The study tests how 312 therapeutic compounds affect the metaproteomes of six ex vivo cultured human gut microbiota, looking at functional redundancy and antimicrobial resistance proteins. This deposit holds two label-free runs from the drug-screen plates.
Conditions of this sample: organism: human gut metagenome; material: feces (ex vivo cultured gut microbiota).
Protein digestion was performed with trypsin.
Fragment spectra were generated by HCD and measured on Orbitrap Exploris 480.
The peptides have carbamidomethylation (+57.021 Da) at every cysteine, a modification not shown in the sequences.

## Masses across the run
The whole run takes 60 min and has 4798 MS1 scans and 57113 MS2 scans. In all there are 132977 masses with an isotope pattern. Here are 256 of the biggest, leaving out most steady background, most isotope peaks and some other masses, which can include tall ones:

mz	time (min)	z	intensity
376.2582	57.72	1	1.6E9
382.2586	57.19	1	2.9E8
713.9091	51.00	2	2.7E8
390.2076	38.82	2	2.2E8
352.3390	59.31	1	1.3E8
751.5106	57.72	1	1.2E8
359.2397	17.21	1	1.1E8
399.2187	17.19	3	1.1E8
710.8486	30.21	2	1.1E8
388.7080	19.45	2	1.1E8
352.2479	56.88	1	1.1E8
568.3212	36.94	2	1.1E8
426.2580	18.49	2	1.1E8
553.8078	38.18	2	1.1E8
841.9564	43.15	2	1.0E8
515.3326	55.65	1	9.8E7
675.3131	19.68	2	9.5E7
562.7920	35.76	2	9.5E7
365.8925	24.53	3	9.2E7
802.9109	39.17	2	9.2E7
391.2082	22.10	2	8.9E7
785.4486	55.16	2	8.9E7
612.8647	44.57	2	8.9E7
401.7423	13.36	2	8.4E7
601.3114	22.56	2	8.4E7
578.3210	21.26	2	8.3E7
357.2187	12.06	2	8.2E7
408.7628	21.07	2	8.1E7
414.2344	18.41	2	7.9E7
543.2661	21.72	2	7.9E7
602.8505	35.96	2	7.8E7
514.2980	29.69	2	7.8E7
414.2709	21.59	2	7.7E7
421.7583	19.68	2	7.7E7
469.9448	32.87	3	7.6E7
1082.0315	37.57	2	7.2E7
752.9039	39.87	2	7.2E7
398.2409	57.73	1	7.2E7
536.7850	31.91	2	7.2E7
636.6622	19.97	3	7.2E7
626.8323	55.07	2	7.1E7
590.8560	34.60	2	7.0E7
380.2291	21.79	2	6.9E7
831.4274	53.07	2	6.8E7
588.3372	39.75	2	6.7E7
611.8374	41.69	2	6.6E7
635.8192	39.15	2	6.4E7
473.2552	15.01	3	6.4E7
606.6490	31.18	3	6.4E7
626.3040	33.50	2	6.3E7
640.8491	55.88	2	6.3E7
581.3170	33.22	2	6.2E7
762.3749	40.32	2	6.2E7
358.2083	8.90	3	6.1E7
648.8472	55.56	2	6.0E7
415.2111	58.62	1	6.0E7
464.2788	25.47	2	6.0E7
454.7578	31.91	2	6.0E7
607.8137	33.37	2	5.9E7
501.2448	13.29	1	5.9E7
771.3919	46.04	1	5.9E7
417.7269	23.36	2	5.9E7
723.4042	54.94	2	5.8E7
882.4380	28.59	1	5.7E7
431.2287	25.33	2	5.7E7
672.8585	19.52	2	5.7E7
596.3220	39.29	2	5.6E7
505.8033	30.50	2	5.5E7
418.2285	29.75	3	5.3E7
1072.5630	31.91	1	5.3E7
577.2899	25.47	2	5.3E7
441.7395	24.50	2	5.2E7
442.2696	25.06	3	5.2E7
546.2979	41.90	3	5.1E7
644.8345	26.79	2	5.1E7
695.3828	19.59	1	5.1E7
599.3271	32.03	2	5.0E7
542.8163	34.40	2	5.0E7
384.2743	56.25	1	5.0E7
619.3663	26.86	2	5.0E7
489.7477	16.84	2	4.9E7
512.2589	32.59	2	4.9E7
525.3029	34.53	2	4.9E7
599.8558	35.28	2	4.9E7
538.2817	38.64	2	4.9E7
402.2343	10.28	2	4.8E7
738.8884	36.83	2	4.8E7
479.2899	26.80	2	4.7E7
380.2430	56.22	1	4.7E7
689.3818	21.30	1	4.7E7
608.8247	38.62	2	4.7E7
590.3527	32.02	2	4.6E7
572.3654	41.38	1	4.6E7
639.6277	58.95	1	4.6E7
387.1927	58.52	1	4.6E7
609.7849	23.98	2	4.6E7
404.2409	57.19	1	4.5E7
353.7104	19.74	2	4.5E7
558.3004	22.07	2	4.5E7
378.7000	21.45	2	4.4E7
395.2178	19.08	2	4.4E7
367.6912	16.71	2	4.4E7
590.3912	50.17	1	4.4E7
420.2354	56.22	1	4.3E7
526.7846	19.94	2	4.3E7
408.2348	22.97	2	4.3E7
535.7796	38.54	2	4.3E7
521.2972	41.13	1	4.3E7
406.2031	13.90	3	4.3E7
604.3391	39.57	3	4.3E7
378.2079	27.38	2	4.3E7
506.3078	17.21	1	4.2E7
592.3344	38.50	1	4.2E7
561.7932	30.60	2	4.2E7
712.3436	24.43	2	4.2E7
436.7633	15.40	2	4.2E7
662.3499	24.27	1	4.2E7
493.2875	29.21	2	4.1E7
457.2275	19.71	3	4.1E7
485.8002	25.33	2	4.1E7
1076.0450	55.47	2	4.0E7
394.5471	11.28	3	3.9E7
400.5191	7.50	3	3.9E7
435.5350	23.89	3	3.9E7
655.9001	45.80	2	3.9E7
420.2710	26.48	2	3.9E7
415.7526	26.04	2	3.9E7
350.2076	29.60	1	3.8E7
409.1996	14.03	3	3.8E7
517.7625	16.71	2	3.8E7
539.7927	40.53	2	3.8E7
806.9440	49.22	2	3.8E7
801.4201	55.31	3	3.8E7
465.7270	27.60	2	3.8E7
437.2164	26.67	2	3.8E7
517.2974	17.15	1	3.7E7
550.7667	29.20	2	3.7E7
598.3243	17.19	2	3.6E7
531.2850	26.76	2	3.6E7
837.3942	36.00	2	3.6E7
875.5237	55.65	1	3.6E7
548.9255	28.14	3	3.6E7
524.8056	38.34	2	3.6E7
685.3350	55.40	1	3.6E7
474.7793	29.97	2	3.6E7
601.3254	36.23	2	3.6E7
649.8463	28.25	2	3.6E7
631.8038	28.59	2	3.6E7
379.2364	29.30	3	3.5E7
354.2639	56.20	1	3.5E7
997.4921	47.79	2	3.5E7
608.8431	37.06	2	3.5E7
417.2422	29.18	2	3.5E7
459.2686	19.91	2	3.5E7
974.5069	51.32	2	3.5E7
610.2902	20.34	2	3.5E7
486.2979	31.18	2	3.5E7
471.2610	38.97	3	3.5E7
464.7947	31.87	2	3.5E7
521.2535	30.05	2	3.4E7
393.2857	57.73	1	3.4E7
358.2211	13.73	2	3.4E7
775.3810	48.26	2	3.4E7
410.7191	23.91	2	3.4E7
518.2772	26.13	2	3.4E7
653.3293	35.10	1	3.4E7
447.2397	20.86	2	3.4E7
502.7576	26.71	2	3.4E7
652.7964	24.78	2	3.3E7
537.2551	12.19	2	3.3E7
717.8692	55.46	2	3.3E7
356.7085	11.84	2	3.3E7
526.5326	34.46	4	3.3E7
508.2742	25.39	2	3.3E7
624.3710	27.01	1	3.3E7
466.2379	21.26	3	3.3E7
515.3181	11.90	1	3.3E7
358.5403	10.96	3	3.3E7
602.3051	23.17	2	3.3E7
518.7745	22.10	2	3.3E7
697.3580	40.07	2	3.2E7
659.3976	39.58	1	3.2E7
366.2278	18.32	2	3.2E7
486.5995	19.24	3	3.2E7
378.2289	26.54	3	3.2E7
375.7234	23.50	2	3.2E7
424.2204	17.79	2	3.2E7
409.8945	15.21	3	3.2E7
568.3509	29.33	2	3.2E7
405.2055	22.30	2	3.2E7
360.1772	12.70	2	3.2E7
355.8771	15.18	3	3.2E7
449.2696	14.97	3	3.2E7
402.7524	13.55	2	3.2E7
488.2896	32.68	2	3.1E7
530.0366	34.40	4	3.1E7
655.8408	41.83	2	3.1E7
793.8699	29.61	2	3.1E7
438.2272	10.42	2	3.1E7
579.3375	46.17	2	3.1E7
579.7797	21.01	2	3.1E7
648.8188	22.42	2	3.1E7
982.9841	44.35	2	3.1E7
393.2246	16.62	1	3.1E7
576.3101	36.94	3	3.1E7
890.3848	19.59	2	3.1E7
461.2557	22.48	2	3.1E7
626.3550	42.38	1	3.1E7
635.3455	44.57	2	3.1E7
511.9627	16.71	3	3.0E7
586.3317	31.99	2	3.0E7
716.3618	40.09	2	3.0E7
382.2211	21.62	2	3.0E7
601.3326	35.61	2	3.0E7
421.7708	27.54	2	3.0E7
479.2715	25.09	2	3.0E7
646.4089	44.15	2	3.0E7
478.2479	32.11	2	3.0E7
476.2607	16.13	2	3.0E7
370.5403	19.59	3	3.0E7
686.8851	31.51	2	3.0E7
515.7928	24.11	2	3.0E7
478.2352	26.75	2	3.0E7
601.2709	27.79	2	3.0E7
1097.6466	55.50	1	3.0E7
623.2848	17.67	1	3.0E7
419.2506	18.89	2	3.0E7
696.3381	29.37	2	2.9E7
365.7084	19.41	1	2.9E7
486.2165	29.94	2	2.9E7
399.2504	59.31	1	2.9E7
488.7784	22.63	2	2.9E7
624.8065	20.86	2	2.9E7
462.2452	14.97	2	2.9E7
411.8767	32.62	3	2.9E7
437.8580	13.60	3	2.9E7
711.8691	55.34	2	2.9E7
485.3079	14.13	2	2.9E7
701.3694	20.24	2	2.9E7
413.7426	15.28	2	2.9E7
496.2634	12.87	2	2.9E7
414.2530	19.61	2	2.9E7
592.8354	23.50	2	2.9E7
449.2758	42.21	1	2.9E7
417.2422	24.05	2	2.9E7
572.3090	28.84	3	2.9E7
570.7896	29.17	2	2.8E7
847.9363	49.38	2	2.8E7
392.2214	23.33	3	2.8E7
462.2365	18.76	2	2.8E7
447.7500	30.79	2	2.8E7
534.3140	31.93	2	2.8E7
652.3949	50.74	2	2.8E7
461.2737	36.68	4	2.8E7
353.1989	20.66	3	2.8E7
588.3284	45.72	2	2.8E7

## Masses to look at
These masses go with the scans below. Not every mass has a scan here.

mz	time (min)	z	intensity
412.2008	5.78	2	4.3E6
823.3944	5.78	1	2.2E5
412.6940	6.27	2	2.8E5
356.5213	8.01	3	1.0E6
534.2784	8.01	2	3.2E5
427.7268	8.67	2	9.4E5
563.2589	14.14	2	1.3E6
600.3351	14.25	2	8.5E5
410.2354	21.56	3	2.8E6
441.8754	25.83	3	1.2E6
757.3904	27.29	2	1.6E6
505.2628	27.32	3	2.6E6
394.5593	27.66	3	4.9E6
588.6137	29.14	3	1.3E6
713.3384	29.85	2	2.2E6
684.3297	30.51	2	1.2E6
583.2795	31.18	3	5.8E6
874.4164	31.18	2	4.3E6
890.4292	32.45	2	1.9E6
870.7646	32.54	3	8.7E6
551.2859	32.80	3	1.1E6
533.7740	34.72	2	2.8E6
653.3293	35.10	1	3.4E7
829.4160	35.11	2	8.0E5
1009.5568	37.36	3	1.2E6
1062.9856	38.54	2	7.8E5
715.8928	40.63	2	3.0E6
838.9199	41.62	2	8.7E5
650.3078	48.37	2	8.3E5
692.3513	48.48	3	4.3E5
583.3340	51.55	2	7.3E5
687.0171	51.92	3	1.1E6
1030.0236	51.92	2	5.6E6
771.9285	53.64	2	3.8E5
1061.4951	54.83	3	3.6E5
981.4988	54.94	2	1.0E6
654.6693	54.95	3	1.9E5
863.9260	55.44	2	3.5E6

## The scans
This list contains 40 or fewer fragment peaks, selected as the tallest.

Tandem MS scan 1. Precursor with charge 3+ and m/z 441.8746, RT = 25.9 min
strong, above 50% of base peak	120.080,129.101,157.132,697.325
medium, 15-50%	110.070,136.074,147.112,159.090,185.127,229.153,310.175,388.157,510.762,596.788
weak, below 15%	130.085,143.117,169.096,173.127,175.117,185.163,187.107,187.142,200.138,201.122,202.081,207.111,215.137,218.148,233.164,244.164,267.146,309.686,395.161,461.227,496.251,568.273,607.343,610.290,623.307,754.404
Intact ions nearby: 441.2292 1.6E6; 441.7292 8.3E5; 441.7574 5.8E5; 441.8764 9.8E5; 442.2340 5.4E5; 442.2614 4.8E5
Fragment matches: 175.117: y1 | 309.686: y5 2+ | 461.227: y8 2+ | 510.762: y9 2+ | 568.273: y10 2+ | 596.788: y11 2+
Matches:
- MGDVMGDLSSRR: 90%

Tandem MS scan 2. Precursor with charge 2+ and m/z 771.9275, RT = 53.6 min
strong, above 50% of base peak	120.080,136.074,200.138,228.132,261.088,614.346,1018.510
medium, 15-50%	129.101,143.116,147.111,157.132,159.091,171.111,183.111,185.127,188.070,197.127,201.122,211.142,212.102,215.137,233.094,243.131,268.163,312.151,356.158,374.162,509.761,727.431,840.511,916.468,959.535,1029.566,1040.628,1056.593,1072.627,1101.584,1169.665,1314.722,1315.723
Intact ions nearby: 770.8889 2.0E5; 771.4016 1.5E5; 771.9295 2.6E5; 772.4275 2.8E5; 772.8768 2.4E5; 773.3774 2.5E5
Fragment matches: 129.101: y1-H2O | 147.111: y1 | 200.138: y2-H2O | 201.122: y2-NH3 | 233.094: a2 | 261.088: b2 | 268.163: int LPG | 356.158: b3-H2O | 614.346: y6 | 727.431: y7 | 840.511: y8 | 1040.628: y10 | 1169.665: y11
Matches:
- MELESILLPGIEAK: 99%

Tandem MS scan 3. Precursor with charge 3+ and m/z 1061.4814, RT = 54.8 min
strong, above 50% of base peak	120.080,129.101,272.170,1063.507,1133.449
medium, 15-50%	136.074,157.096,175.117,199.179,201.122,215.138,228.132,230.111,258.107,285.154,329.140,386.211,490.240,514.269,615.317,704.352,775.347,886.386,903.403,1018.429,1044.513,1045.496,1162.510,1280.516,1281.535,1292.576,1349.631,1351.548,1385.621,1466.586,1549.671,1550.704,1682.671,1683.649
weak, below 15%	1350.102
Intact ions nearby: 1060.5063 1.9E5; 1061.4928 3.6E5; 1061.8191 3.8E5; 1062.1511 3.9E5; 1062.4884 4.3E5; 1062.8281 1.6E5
Fragment matches: 120.080: imm F | 129.101: a2 | 157.096: b2 | 175.117: y1 | 201.122: int LS | 228.132: int VQ | 230.111: int TGA | 258.107: int QE | 272.170: y2 | 285.154: b3 | 386.211: y3 | 514.269: y5 | 615.317: y6 | 775.347: y7 | 886.386: y8-NH3 | 903.403: y8 | 1018.429: y9 | 1045.496: b10 | 1133.449: y10 | 1280.516: y11 | 1351.548: y12 | 1466.586: y13 | 1682.671: y15
Matches:
- GVQEADFLANVDKLSEDAFDDQCTGANPR: 99%

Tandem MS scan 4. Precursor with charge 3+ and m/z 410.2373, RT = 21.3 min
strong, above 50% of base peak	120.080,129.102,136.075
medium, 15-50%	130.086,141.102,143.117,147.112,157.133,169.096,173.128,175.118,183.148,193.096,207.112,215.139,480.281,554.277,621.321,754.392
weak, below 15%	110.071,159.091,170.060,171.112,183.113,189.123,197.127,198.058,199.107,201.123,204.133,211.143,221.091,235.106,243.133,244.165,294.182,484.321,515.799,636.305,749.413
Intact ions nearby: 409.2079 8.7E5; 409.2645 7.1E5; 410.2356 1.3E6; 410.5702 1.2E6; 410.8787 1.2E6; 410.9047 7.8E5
Fragment matches: 120.080: imm F | 129.102: y1-H2O | 130.086: y1-NH3 | 147.112: y1 | 171.112: a2 | 199.107: b2 | 480.281: b5 | 515.799: y9 2+ | 621.321: y5 | 749.413: y6
Matches:
- TPAPIKPEFTK: 90%

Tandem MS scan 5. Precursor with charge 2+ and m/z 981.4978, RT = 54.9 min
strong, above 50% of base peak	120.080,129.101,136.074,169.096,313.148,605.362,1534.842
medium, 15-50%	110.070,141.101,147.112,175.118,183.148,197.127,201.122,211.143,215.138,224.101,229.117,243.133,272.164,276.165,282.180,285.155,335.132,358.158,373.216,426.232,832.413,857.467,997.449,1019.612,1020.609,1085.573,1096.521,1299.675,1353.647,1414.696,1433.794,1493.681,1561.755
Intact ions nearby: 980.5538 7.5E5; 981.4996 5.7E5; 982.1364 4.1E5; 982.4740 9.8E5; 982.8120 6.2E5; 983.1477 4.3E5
Fragment matches: 120.080: imm F | 175.118: y1 | 272.164: b3 | 358.158: int EVE | 373.216: y3 | 857.467: y7 | 1085.573: y9 | 1299.675: y11 | 1414.696: y12 | 1561.755: y13
Matches:
- SAIEFDDVEVEEILTPR: 90%

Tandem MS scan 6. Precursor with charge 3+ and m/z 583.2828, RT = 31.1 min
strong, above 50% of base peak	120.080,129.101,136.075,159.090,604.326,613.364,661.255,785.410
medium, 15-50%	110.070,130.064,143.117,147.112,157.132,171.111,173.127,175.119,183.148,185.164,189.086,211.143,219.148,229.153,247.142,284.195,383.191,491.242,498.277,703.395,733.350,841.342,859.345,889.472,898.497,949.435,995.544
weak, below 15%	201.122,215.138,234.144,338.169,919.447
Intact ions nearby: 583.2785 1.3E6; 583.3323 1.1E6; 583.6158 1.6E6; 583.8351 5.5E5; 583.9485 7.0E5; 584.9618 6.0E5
Fragment matches: 129.101: y1-H2O | 147.112: y1 | 159.090: imm W | 234.144: y2 | 491.242: y4 | 604.326: y5 | 661.255: b5 | 703.395: y6 | 841.342: b7-H2O | 889.472: y7
Matches:
- MREEDPTWVIEQSK: 99%

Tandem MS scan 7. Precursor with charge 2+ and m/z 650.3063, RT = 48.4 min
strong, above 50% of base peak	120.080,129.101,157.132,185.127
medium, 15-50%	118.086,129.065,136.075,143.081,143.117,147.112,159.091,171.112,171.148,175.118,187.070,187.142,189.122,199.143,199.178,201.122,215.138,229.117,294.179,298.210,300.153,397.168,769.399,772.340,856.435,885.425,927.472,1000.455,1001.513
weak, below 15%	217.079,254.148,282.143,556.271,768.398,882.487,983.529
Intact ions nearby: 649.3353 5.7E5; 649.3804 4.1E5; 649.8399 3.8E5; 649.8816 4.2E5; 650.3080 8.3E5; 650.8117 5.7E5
Fragment matches: 120.080: imm F | 129.101: y1-H2O | 147.112: y1 | 187.070: b2 | 282.143: b3-H2O | 294.179: y2 | 300.153: b3 | 397.168: b4-H2O | 556.271: y4 | 772.340: y6 | 885.425: y7 | 1000.455: y8
Matches:
- EGIDLSEFDFK: 99%

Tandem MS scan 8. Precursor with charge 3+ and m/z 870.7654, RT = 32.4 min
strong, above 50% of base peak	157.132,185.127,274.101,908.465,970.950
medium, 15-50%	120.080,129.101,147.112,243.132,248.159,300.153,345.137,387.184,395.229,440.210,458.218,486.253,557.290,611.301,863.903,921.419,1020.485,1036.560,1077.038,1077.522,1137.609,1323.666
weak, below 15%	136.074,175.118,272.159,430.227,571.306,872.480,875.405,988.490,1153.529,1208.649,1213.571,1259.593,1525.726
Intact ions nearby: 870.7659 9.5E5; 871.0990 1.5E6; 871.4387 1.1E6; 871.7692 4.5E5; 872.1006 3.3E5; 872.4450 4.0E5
Fragment matches: 120.080: imm F | 129.101: y1-H2O | 147.112: y1 | 157.132: a2 | 185.127: b2 | 243.132: int EL | 248.159: y2 | 272.159: b3 | 274.101: int SGE | 300.153: int GEL | 345.137: int ASGE | 387.184: int SGEL | 395.229: y3 | 430.227: a5 | 440.210: b5-H2O | 458.218: b5 | 571.306: b6 | 611.301: y5 | 863.903: y16 2+ | 908.465: y8 | 921.419: y17 2+ | 970.950: y18 2+ | 1020.485: y19 2+ | 1036.560: y9 | 1137.609: y10 | 1208.649: y11 | 1213.571: y23 2+ | 1323.666: y12 | 1525.726: y14
Matches:
- IASGELVVDNSSDDATKPTVSEFTK: 99%

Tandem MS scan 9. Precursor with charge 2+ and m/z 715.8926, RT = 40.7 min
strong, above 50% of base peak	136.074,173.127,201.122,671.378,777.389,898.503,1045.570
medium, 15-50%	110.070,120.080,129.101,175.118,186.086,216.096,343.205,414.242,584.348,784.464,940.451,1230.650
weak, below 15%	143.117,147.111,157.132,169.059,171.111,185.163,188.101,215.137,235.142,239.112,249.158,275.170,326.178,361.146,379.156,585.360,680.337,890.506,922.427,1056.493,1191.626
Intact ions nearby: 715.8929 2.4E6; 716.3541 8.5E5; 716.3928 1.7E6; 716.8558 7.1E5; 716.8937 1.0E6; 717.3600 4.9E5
Fragment matches: 120.080: imm F | 143.117: int IG-CO | 171.111: int IG | 173.127: a2 | 175.118: y1 | 186.086: int GQ | 201.122: b2 | 326.178: y3-NH3 | 343.205: y3 | 414.242: y4 | 584.348: y6 | 671.378: y7 | 784.464: y8 | 898.503: y9 | 1045.570: y10 | 1230.650: y12
Matches:
- SIGQFNLSGIAPAR: 99%

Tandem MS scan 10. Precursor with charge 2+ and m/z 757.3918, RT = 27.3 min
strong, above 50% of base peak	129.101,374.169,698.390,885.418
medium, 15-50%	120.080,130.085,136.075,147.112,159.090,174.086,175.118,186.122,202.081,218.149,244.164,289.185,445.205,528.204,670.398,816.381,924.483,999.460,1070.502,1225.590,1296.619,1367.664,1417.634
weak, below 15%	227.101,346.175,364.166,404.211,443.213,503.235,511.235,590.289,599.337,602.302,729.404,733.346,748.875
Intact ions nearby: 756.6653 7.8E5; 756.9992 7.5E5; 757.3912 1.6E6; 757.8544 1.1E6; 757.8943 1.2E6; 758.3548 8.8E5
Fragment matches: 129.101: y1-H2O | 130.085: y1-NH3 | 147.112: y1 | 159.090: imm W | 218.149: y2 | 289.185: y3 | 404.211: y4 | 528.204: int PEWD | 590.289: y5 | 670.398: a7 | 698.390: b7 | 748.875: parent-NH3 2+ | 816.381: y7 | 924.483: b9 | 1225.590: b11 | 1296.619: b12 | 1367.664: b13
Matches:
- RGTAVNVPEWDAAK: 99%

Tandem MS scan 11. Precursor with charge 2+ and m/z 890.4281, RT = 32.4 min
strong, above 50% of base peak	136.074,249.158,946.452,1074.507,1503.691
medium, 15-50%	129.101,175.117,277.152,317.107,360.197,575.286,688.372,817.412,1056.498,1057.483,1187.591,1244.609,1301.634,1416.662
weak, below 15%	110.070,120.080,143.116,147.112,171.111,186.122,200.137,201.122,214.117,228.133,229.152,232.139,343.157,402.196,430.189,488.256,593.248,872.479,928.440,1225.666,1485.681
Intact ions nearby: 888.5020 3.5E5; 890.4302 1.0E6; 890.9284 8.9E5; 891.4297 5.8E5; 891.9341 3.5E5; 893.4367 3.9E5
Fragment matches: 136.074: imm Y | 143.116: int GI-CO | 171.111: int GI | 175.117: y1 | 201.122: int IS | 228.133: int GGI | 232.139: y2 | 249.158: a2 | 277.152: b2 | 317.107: int SDGG | 343.157: int DGGI | 360.197: y4 | 488.256: y5 | 575.286: y6 | 593.248: b6 | 688.372: y7 | 817.412: y8 | 928.440: y9-H2O | 946.452: y9 | 1056.498: y10-H2O | 1057.483: y10-NH3 | 1074.507: y10 | 1187.591: y11 | 1244.609: y12 | 1301.634: y13 | 1416.662: y14 | 1485.681: y15-H2O | 1503.691: y15
Matches:
- YISDGGIQEEISQGAGR: 99%

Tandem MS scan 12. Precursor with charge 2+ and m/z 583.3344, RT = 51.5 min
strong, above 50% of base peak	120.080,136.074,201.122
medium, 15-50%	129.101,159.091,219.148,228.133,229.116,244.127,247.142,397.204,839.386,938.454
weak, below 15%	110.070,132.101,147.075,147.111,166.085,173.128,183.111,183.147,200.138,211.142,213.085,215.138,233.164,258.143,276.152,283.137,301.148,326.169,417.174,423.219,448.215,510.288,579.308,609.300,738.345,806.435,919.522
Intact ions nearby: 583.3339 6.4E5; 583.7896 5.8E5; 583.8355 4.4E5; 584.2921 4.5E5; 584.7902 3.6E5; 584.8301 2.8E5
Fragment matches: 120.080: imm F | 132.101: y1 | 219.148: a2 | 247.142: b2 | 301.148: int GDK | 448.215: int GDKF | 579.308: y5 | 806.435: y7 | 919.522: y8
Matches:
- VFLNIGDKFL: 70%

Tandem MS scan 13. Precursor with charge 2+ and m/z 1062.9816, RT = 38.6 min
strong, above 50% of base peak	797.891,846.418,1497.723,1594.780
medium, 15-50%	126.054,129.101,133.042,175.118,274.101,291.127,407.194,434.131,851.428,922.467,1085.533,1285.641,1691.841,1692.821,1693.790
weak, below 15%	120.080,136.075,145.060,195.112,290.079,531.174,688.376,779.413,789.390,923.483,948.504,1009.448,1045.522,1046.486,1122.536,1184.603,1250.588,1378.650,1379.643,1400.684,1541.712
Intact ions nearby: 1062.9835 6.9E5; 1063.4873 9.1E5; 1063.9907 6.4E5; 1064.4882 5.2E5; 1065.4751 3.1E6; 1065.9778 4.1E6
Fragment matches: 133.042: imm C(cam) | 136.075: imm Y | 145.060: b2 | 175.118: y1 | 195.112: int PP | 274.101: b3 | 290.079: int EC | 434.131: b4 | 531.174: b5 | 688.376: y6 | 789.390: y14-NH3 2+ | 797.891: y14 2+ | 846.418: y15 2+ | 851.428: y7 | 922.467: y8 | 1085.533: y9 | 1184.603: y10 | 1285.641: y11 | 1400.684: y12 | 1497.723: y13 | 1594.780: y14 | 1691.841: y15
Matches:
- SGECPPPDTVYAYANSLQR: 99%

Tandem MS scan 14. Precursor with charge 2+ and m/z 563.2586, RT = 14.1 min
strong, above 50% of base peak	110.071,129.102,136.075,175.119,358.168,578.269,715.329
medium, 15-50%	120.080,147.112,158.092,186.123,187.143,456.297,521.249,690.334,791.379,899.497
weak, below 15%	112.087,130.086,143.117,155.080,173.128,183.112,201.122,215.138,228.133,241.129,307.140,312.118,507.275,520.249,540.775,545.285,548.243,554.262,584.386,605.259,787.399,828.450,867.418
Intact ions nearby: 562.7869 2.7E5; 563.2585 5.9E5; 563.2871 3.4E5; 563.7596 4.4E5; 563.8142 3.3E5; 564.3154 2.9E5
Fragment matches: 110.071: imm H | 112.087: imm R-NH3 | 155.080: a2 | 158.092: y1-NH3 | 175.119: y1 | 312.118: b3 | 358.168: y6 2+ | 520.249: a5 | 521.249: y4 | 548.243: b5 | 578.269: y5 | 715.329: y6
Matches:
- (pyro)-QAEVHGMSQR: 99%

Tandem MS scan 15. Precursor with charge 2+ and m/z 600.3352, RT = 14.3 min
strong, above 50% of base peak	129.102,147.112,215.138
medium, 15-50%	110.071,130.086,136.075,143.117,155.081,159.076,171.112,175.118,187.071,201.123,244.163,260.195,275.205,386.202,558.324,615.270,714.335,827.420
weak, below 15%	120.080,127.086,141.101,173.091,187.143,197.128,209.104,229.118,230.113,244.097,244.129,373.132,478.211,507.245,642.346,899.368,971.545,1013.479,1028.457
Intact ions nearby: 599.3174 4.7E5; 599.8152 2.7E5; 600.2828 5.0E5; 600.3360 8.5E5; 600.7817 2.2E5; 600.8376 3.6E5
Fragment matches: 129.102: y1-H2O | 130.086: y1-NH3 | 147.112: y1 | 201.123: a2 | 229.118: b2 | 275.205: y2 | 558.324: y5 | 642.346: b6 | 971.545: y9
Matches:
- DLGDKLPADKK: 80%

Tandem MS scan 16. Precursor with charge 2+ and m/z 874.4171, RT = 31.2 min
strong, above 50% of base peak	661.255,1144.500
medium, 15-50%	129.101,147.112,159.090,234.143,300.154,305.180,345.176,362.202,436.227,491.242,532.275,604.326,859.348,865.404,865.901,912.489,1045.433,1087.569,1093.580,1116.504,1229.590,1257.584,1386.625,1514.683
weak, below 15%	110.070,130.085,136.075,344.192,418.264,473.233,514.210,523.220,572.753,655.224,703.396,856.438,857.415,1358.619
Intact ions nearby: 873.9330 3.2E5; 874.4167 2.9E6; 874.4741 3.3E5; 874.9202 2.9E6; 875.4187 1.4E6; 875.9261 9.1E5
The same neutral mass as scan 6, in a different charge state and at about the same time. Shared peaks include scan 6's b5, y1, y2, y4, y5 and y6.
Fragment matches: 129.101: y1-H2O | 130.085: y1-NH3 | 147.112: y1 | 159.090: imm W | 234.143: y2 | 344.192: y3-H2O | 345.176: y3-NH3 | 362.202: y3 | 473.233: y4-H2O | 491.242: y4 | 514.210: b8-H2O 2+ | 523.220: b8 2+ | 572.753: b9 2+ | 604.326: y5 | 661.255: b5 | 703.396: y6 | 859.348: b7 | 865.404: parent-H2O 2+ | 865.901: parent-NH3 2+ | 1045.433: b8 | 1087.569: y9 | 1116.504: a9 | 1144.500: b9 | 1229.590: a10 | 1257.584: b10 | 1386.625: b11 | 1514.683: b12
Matches:
- MREEDPTWVIEQSK: 99%

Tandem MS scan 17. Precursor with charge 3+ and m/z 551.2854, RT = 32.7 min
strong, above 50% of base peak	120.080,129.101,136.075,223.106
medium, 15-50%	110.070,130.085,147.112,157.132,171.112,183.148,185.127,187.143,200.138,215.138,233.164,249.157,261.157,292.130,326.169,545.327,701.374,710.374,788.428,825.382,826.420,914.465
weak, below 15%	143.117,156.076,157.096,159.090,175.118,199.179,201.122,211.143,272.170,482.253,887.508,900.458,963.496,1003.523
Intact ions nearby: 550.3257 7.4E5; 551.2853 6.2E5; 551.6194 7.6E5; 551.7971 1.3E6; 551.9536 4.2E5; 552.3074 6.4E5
Fragment matches: 110.070: imm H | 129.101: y1-H2O | 130.085: y1-NH3 | 136.075: imm Y | 147.112: y1 | 223.106: a2 | 326.169: int PLD | 482.253: y8 2+ | 701.374: y12 2+ | 826.420: b7 | 963.496: y8
Matches:
- SYPLDIHSVQDHLK: 90%

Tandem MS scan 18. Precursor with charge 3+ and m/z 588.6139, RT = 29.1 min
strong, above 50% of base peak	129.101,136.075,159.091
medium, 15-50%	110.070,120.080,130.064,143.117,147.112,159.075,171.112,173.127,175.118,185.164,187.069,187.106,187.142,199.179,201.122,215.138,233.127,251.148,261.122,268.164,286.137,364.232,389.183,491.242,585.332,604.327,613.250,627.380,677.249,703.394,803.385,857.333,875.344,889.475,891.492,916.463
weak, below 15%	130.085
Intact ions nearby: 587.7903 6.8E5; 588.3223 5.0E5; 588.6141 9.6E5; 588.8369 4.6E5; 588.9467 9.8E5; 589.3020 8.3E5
Against scan 6, the neutral mass is about 15.99 Da heavier. The peaks in common include scan 6's y1, y4, y5, y6 and y7. Moved by the same mass: that scan's b5 to 677.249.
Fragment matches: 129.101: y1-H2O | 130.085: y1-NH3 | 147.112: y1 | 159.091: imm W | 491.242: y4 | 604.327: y5 | 613.250: b5-CH4SO | 677.249: b5 | 703.394: y6 | 857.333: b7-H2O | 875.344: b7 | 889.475: y7
Matches:
- M(ox)REEDPTWVIEQSK: 90%

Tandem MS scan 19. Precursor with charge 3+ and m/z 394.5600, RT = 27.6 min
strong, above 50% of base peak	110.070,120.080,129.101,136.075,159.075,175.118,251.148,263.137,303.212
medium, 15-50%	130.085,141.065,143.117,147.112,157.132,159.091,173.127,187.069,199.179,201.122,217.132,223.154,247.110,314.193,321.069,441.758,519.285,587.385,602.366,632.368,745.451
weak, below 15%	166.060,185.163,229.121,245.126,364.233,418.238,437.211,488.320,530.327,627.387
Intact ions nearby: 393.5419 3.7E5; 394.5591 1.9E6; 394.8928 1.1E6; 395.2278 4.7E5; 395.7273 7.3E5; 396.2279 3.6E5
Fragment matches: 110.070: imm H | 159.075: a2 | 175.118: y1 | 187.069: b2 | 303.212: y2 | 364.233: int LHL | 418.238: y3 | 437.211: b4 | 441.758: y7 2+ | 519.285: y4 | 632.368: y5 | 745.451: y6
Matches:
- DALHLLTDKR: 99%

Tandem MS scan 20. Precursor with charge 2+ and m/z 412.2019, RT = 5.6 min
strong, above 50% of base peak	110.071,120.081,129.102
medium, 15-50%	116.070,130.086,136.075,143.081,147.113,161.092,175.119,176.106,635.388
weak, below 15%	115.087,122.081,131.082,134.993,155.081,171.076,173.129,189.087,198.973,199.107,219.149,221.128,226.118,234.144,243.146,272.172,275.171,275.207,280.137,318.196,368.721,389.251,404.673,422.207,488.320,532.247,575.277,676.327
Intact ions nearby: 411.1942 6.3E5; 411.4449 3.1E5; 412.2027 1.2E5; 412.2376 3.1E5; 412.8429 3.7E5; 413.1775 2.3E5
Fragment matches: 120.081: imm F | 129.102: y1-H2O | 130.086: y1-NH3 | 147.113: y1 | 221.128: a2 | 275.171: y3 | 575.277: y6 | 676.327: y7
Matches:
- FTGNEAGK: 98%

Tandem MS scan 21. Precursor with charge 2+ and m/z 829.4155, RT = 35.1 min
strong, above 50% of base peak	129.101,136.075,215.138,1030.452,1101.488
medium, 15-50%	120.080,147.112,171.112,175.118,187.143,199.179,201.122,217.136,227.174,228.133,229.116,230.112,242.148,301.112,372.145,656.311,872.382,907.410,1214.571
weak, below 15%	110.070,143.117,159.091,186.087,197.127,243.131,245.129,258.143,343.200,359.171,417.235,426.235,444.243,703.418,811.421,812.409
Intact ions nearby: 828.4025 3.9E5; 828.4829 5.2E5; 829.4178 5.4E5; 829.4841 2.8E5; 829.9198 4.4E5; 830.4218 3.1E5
Fragment matches: 120.080: imm F | 136.075: imm Y | 175.118: y1 | 187.143: a2 | 197.127: b2-H2O | 215.138: b2 | 230.112: int TQ | 242.148: int QI | 426.235: b4-H2O | 444.243: b4 | 656.311: y5 | 872.382: y7 | 1030.452: y9 | 1101.488: y10 | 1214.571: y11
Matches:
- TLTQIAGTTDGNYFR: 99%

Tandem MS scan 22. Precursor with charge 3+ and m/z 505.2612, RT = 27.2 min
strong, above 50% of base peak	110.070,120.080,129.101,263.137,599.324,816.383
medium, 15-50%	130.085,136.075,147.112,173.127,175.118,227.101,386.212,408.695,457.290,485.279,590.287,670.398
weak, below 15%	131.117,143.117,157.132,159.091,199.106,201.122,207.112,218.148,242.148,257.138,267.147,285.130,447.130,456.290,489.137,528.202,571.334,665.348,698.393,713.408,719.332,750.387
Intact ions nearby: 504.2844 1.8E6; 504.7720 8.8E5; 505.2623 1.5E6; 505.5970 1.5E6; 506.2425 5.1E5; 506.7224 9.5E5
Same neutral mass as scan 10, in a different charge state and at about the same time. The peaks in common include that scan's b7, y1, y2, y5 and y7.
Fragment matches: 129.101: y1-H2O | 130.085: y1-NH3 | 147.112: y1 | 159.091: imm W | 201.122: y2-NH3 | 218.148: y2 | 386.212: b4 | 408.695: y7 2+ | 485.279: b5 | 528.202: int PEWD | 590.287: y5 | 599.324: b6 | 670.398: a7 | 698.393: b7 | 719.332: y6 | 816.383: y7
Matches:
- RGTAVNVPEWDAAK: 99%

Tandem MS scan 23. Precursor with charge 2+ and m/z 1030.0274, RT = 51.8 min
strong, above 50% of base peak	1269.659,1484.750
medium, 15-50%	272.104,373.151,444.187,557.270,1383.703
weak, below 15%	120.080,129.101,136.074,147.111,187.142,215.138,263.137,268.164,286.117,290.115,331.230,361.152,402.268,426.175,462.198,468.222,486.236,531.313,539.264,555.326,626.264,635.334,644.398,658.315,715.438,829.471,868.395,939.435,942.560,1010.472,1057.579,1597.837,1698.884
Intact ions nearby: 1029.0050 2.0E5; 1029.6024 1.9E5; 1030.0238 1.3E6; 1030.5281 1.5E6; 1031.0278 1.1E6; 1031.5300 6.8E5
Fragment matches: 129.101: y1-H2O | 147.111: y1 | 187.142: int TI-CO | 215.138: int TI | 272.104: b3-H2O | 290.115: b3 | 331.230: y3 | 361.152: b4 | 402.268: y4 | 444.187: b5-H2O | 462.198: b5 | 531.313: y5 | 557.270: b6-H2O | 635.334: y12 2+ | 644.398: y6 | 658.315: b7-H2O | 715.438: y7 | 829.471: y8 | 942.560: y9 | 1057.579: y10 | 1269.659: y12 | 1383.703: y13 | 1484.750: y14 | 1597.837: y15 | 1698.884: y16
Matches:
- ASMATITNPDDLNALEAALK: 99%

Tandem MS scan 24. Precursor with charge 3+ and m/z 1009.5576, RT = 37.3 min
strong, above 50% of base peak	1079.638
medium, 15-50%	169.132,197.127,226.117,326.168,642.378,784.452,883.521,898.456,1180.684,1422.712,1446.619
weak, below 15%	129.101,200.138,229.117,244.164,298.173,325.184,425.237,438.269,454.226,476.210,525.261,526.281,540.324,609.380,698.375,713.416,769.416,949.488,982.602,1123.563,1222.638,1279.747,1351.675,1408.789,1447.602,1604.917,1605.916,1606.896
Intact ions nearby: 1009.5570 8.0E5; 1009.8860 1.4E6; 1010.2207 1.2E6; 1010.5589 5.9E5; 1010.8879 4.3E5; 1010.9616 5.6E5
Fragment matches: 129.101: y1-H2O | 169.132: int PV-CO | 197.127: int PV | 200.138: b2 | 226.117: int PQ | 229.117: int VE | 244.164: y2 | 298.173: int VTP | 325.184: int PQV | 326.168: int PVE | 425.237: int PVEV | 438.269: int PVVAA | 454.226: int EPQV | 525.261: int PQVEA | 526.281: int PVEVT | 540.324: y11 2+ | 642.378: y6 | 698.375: b6 | 713.416: y7 | 769.416: b7 | 784.452: y8 | 883.521: y9 | 898.456: b8 | 1079.638: y11 | 1123.563: b10 | 1180.684: y12 | 1222.638: b11 | 1279.747: y13 | 1351.675: b12 | 1408.789: y14 | 1422.712: b13 | 1604.917: y16 | 1605.916: y16 isotope
Matches:
- AKQQELAEPQVEAPVEVTPVVAAPVTTPK: 99%

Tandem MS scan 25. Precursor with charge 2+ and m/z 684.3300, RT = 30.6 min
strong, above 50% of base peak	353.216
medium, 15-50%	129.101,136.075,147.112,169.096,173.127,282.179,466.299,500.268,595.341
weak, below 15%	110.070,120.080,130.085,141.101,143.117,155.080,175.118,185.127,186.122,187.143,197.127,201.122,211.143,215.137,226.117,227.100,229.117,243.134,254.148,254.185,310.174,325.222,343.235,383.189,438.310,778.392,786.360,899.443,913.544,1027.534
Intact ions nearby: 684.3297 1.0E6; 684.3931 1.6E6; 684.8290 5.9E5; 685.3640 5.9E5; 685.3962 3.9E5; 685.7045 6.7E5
Fragment matches: 120.080: imm F | 129.101: y1-H2O | 130.085: y1-NH3 | 136.075: imm Y | 147.112: y1 | 310.174: y2 | 786.360: y6 | 899.443: y7 | 1027.534: y8
Matches:
- (pyro)-QNDKIEAFEYK: 99%

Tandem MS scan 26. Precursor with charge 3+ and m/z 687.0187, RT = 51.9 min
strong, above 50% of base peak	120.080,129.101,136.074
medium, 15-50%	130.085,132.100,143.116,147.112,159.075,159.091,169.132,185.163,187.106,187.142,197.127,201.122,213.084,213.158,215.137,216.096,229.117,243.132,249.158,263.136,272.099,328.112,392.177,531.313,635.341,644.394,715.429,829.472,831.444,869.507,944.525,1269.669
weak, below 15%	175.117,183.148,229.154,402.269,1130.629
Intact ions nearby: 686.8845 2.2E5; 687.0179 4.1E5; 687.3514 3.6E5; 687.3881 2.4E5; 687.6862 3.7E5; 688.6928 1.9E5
Same neutral mass as scan 23, at another charge and at about the same time. The peaks in common include that scan's y1, y4, y5, y6, y7, y8, y12 and y12 2+.
Fragment matches: 129.101: y1-H2O | 130.085: y1-NH3 | 147.112: y1 | 159.075: b2 | 328.112: int PDD | 402.269: y4 | 531.313: y5 | 635.341: y12 2+ | 644.394: y6 | 715.429: y7 | 829.472: y8 | 1269.669: y12
Matches:
- ASMATITNPDDLNALEAALK: 90%

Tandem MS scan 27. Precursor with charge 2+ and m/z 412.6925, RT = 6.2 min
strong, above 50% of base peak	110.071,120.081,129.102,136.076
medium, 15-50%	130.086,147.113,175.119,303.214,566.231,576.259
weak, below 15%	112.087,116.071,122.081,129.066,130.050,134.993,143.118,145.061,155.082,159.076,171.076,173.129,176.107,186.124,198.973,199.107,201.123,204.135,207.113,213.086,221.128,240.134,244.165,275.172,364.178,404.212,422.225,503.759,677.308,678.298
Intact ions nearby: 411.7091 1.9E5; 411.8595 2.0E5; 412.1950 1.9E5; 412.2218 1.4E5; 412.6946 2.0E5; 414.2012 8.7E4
Compared with scan 20, the neutral mass is about 0.98 Da heavier. The peaks in common include that scan's y1 and y3. Moved by the same mass: that scan's y6 to 576.259, y7 to 677.308.
Fragment matches: 120.081: imm F | 129.102: y1-H2O | 130.086: y1-NH3 | 147.113: y1 | 186.124: y2-H2O | 204.135: y2 | 221.128: a2 | 275.172: y3 | 404.212: y4 | 576.259: y6 | 677.308: y7
Matches:
- FTGN(deam)EAGK: 98%

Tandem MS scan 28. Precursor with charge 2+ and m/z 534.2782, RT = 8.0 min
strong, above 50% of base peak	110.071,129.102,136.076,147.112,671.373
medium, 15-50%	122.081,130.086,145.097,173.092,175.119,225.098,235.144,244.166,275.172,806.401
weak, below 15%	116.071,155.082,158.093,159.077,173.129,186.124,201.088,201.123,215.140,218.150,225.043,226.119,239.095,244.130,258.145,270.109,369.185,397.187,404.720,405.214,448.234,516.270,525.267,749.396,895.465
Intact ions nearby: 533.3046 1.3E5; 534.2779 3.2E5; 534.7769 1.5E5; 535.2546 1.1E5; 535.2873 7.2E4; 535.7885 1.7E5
Fragment matches: 110.071: imm H | 129.102: y1-H2O | 130.086: y1-NH3 | 145.097: a2 | 147.112: y1 | 155.082: b2-H2O | 159.077: int AS | 173.092: b2 | 201.123: y2-NH3 | 218.150: y2 | 225.098: int SH | 258.145: y3-NH3 | 275.172: y3 | 397.187: b4 | 404.720: y8 2+ | 448.234: y9 2+ | 525.267: parent-H2O 2+ | 671.373: y7 | 895.465: y9
Matches:
- TASHPEGLGAK: 99%

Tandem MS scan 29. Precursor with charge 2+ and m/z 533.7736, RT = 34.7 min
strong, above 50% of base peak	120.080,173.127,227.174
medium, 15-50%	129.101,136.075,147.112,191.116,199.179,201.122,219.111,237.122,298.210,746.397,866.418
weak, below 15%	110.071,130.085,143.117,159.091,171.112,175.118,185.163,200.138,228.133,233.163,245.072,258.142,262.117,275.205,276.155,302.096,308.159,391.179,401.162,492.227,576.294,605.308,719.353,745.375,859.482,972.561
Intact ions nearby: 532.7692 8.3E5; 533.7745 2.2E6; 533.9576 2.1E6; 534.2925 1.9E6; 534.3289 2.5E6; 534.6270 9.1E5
Fragment matches: 120.080: imm F | 129.101: y1-H2O | 130.085: y1-NH3 | 147.112: y1 | 173.127: a2 | 200.138: int NL-CO | 201.122: b2 | 228.133: int NL | 258.142: y2-H2O | 262.117: int FN | 276.155: y2 | 391.179: y3 | 492.227: y4 | 605.308: y5 | 719.353: y6 | 866.418: y7
Matches:
- SIFNLTDEK: 99%

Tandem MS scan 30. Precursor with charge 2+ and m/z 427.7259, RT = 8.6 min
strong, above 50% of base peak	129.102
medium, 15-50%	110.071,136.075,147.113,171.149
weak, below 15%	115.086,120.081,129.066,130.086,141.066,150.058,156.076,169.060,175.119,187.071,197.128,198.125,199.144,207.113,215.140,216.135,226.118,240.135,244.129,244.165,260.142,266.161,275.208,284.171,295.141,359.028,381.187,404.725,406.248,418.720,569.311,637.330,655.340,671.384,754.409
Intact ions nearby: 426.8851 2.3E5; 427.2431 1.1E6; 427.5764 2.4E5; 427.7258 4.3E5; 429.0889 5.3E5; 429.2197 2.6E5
Fragment matches: 129.102: y1-H2O | 130.086: y1-NH3 | 136.075: imm Y | 147.113: y1 | 169.060: b2-H2O | 187.071: b2 | 275.208: y2 | 406.248: y3 | 418.720: parent-H2O 2+ | 569.311: y4
Matches:
- EGVYMKK: 98%

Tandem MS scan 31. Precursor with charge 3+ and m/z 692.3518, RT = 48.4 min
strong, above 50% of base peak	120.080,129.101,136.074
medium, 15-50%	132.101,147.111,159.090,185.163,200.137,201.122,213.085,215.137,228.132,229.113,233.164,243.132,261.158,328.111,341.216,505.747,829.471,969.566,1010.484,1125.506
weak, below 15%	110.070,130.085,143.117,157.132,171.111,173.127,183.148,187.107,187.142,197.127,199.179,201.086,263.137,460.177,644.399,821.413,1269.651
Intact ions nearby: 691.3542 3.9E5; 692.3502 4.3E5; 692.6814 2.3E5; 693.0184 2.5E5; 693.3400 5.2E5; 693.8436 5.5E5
Compared with scan 23, this peptide measures about 15.99 Da heavier. Shared peaks include that scan's y1, y6, y8 and y12.
Fragment matches: 129.101: y1-H2O | 130.085: y1-NH3 | 147.111: y1 | 460.177: b5-H2O | 644.399: y6 | 829.471: y8 | 1269.651: y12
Matches:
- ASM(ox)ATITNPDDLNALEAALK: 60%

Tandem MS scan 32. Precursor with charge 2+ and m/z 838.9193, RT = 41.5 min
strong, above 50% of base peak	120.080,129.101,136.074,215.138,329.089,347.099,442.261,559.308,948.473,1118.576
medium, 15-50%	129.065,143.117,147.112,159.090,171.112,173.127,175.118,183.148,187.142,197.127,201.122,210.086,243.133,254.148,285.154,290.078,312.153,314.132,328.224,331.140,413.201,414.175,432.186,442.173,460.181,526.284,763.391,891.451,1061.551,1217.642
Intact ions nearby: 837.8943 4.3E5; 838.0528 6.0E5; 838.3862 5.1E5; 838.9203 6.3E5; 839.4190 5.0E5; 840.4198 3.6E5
Fragment matches: 120.080: imm F | 129.065: int GA | 129.101: y1-H2O | 143.117: int GL-CO | 147.112: y1 | 171.112: int GL | 285.154: int GLGG | 290.078: b2 | 314.132: int PTD | 329.089: b3-H2O | 331.140: int CGL | 347.099: b3 | 413.201: int PTDV | 432.186: a4 | 442.173: b4-H2O | 460.181: b4 | 559.308: y5 | 763.391: y7 | 891.451: y9 | 948.473: y10 | 1061.551: y11 | 1118.576: y12 | 1217.642: y13
Matches:
- ECGLVGLGGAGFPTDVK: 99%

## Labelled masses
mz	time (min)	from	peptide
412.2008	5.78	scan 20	FTGNEAGK
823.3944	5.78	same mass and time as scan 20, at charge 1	FTGNEAGK
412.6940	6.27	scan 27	FTGN(deam)EAGK
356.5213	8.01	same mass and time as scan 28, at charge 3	TASHPEGLGAK
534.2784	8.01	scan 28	TASHPEGLGAK
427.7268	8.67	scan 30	EGVYMKK
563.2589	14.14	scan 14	(pyro)-QAEVHGMSQR
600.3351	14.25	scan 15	DLGDKLPADKK (uncertain)
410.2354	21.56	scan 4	TPAPIKPEFTK
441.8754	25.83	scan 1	MGDVMGDLSSRR
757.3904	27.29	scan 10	RGTAVNVPEWDAAK
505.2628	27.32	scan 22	RGTAVNVPEWDAAK
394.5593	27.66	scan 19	DALHLLTDKR
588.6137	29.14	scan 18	M(ox)REEDPTWVIEQSK
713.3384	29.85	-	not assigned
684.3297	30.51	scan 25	(pyro)-QNDKIEAFEYK
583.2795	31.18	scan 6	MREEDPTWVIEQSK
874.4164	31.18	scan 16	MREEDPTWVIEQSK
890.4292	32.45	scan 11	YISDGGIQEEISQGAGR
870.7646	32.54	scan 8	IASGELVVDNSSDDATKPTVSEFTK
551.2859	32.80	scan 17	SYPLDIHSVQDHLK
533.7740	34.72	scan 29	SIFNLTDEK
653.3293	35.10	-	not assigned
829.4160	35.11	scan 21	TLTQIAGTTDGNYFR
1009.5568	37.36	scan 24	AKQQELAEPQVEAPVEVTPVVAAPVTTPK
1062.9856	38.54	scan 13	SGECPPPDTVYAYANSLQR
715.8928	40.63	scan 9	SIGQFNLSGIAPAR
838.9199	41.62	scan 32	ECGLVGLGGAGFPTDVK
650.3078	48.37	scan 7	EGIDLSEFDFK
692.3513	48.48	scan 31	ASM(ox)ATITNPDDLNALEAALK (uncertain)
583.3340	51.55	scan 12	VFLNIGDKFL (uncertain)
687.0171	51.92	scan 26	ASMATITNPDDLNALEAALK
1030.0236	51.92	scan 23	ASMATITNPDDLNALEAALK
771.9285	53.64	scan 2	MELESILLPGIEAK
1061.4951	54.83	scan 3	GVQEADFLANVDKLSEDAFDDQCTGANPR
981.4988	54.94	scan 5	SAIEFDDVEVEEILTPR
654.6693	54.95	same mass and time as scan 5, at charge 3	SAIEFDDVEVEEILTPR
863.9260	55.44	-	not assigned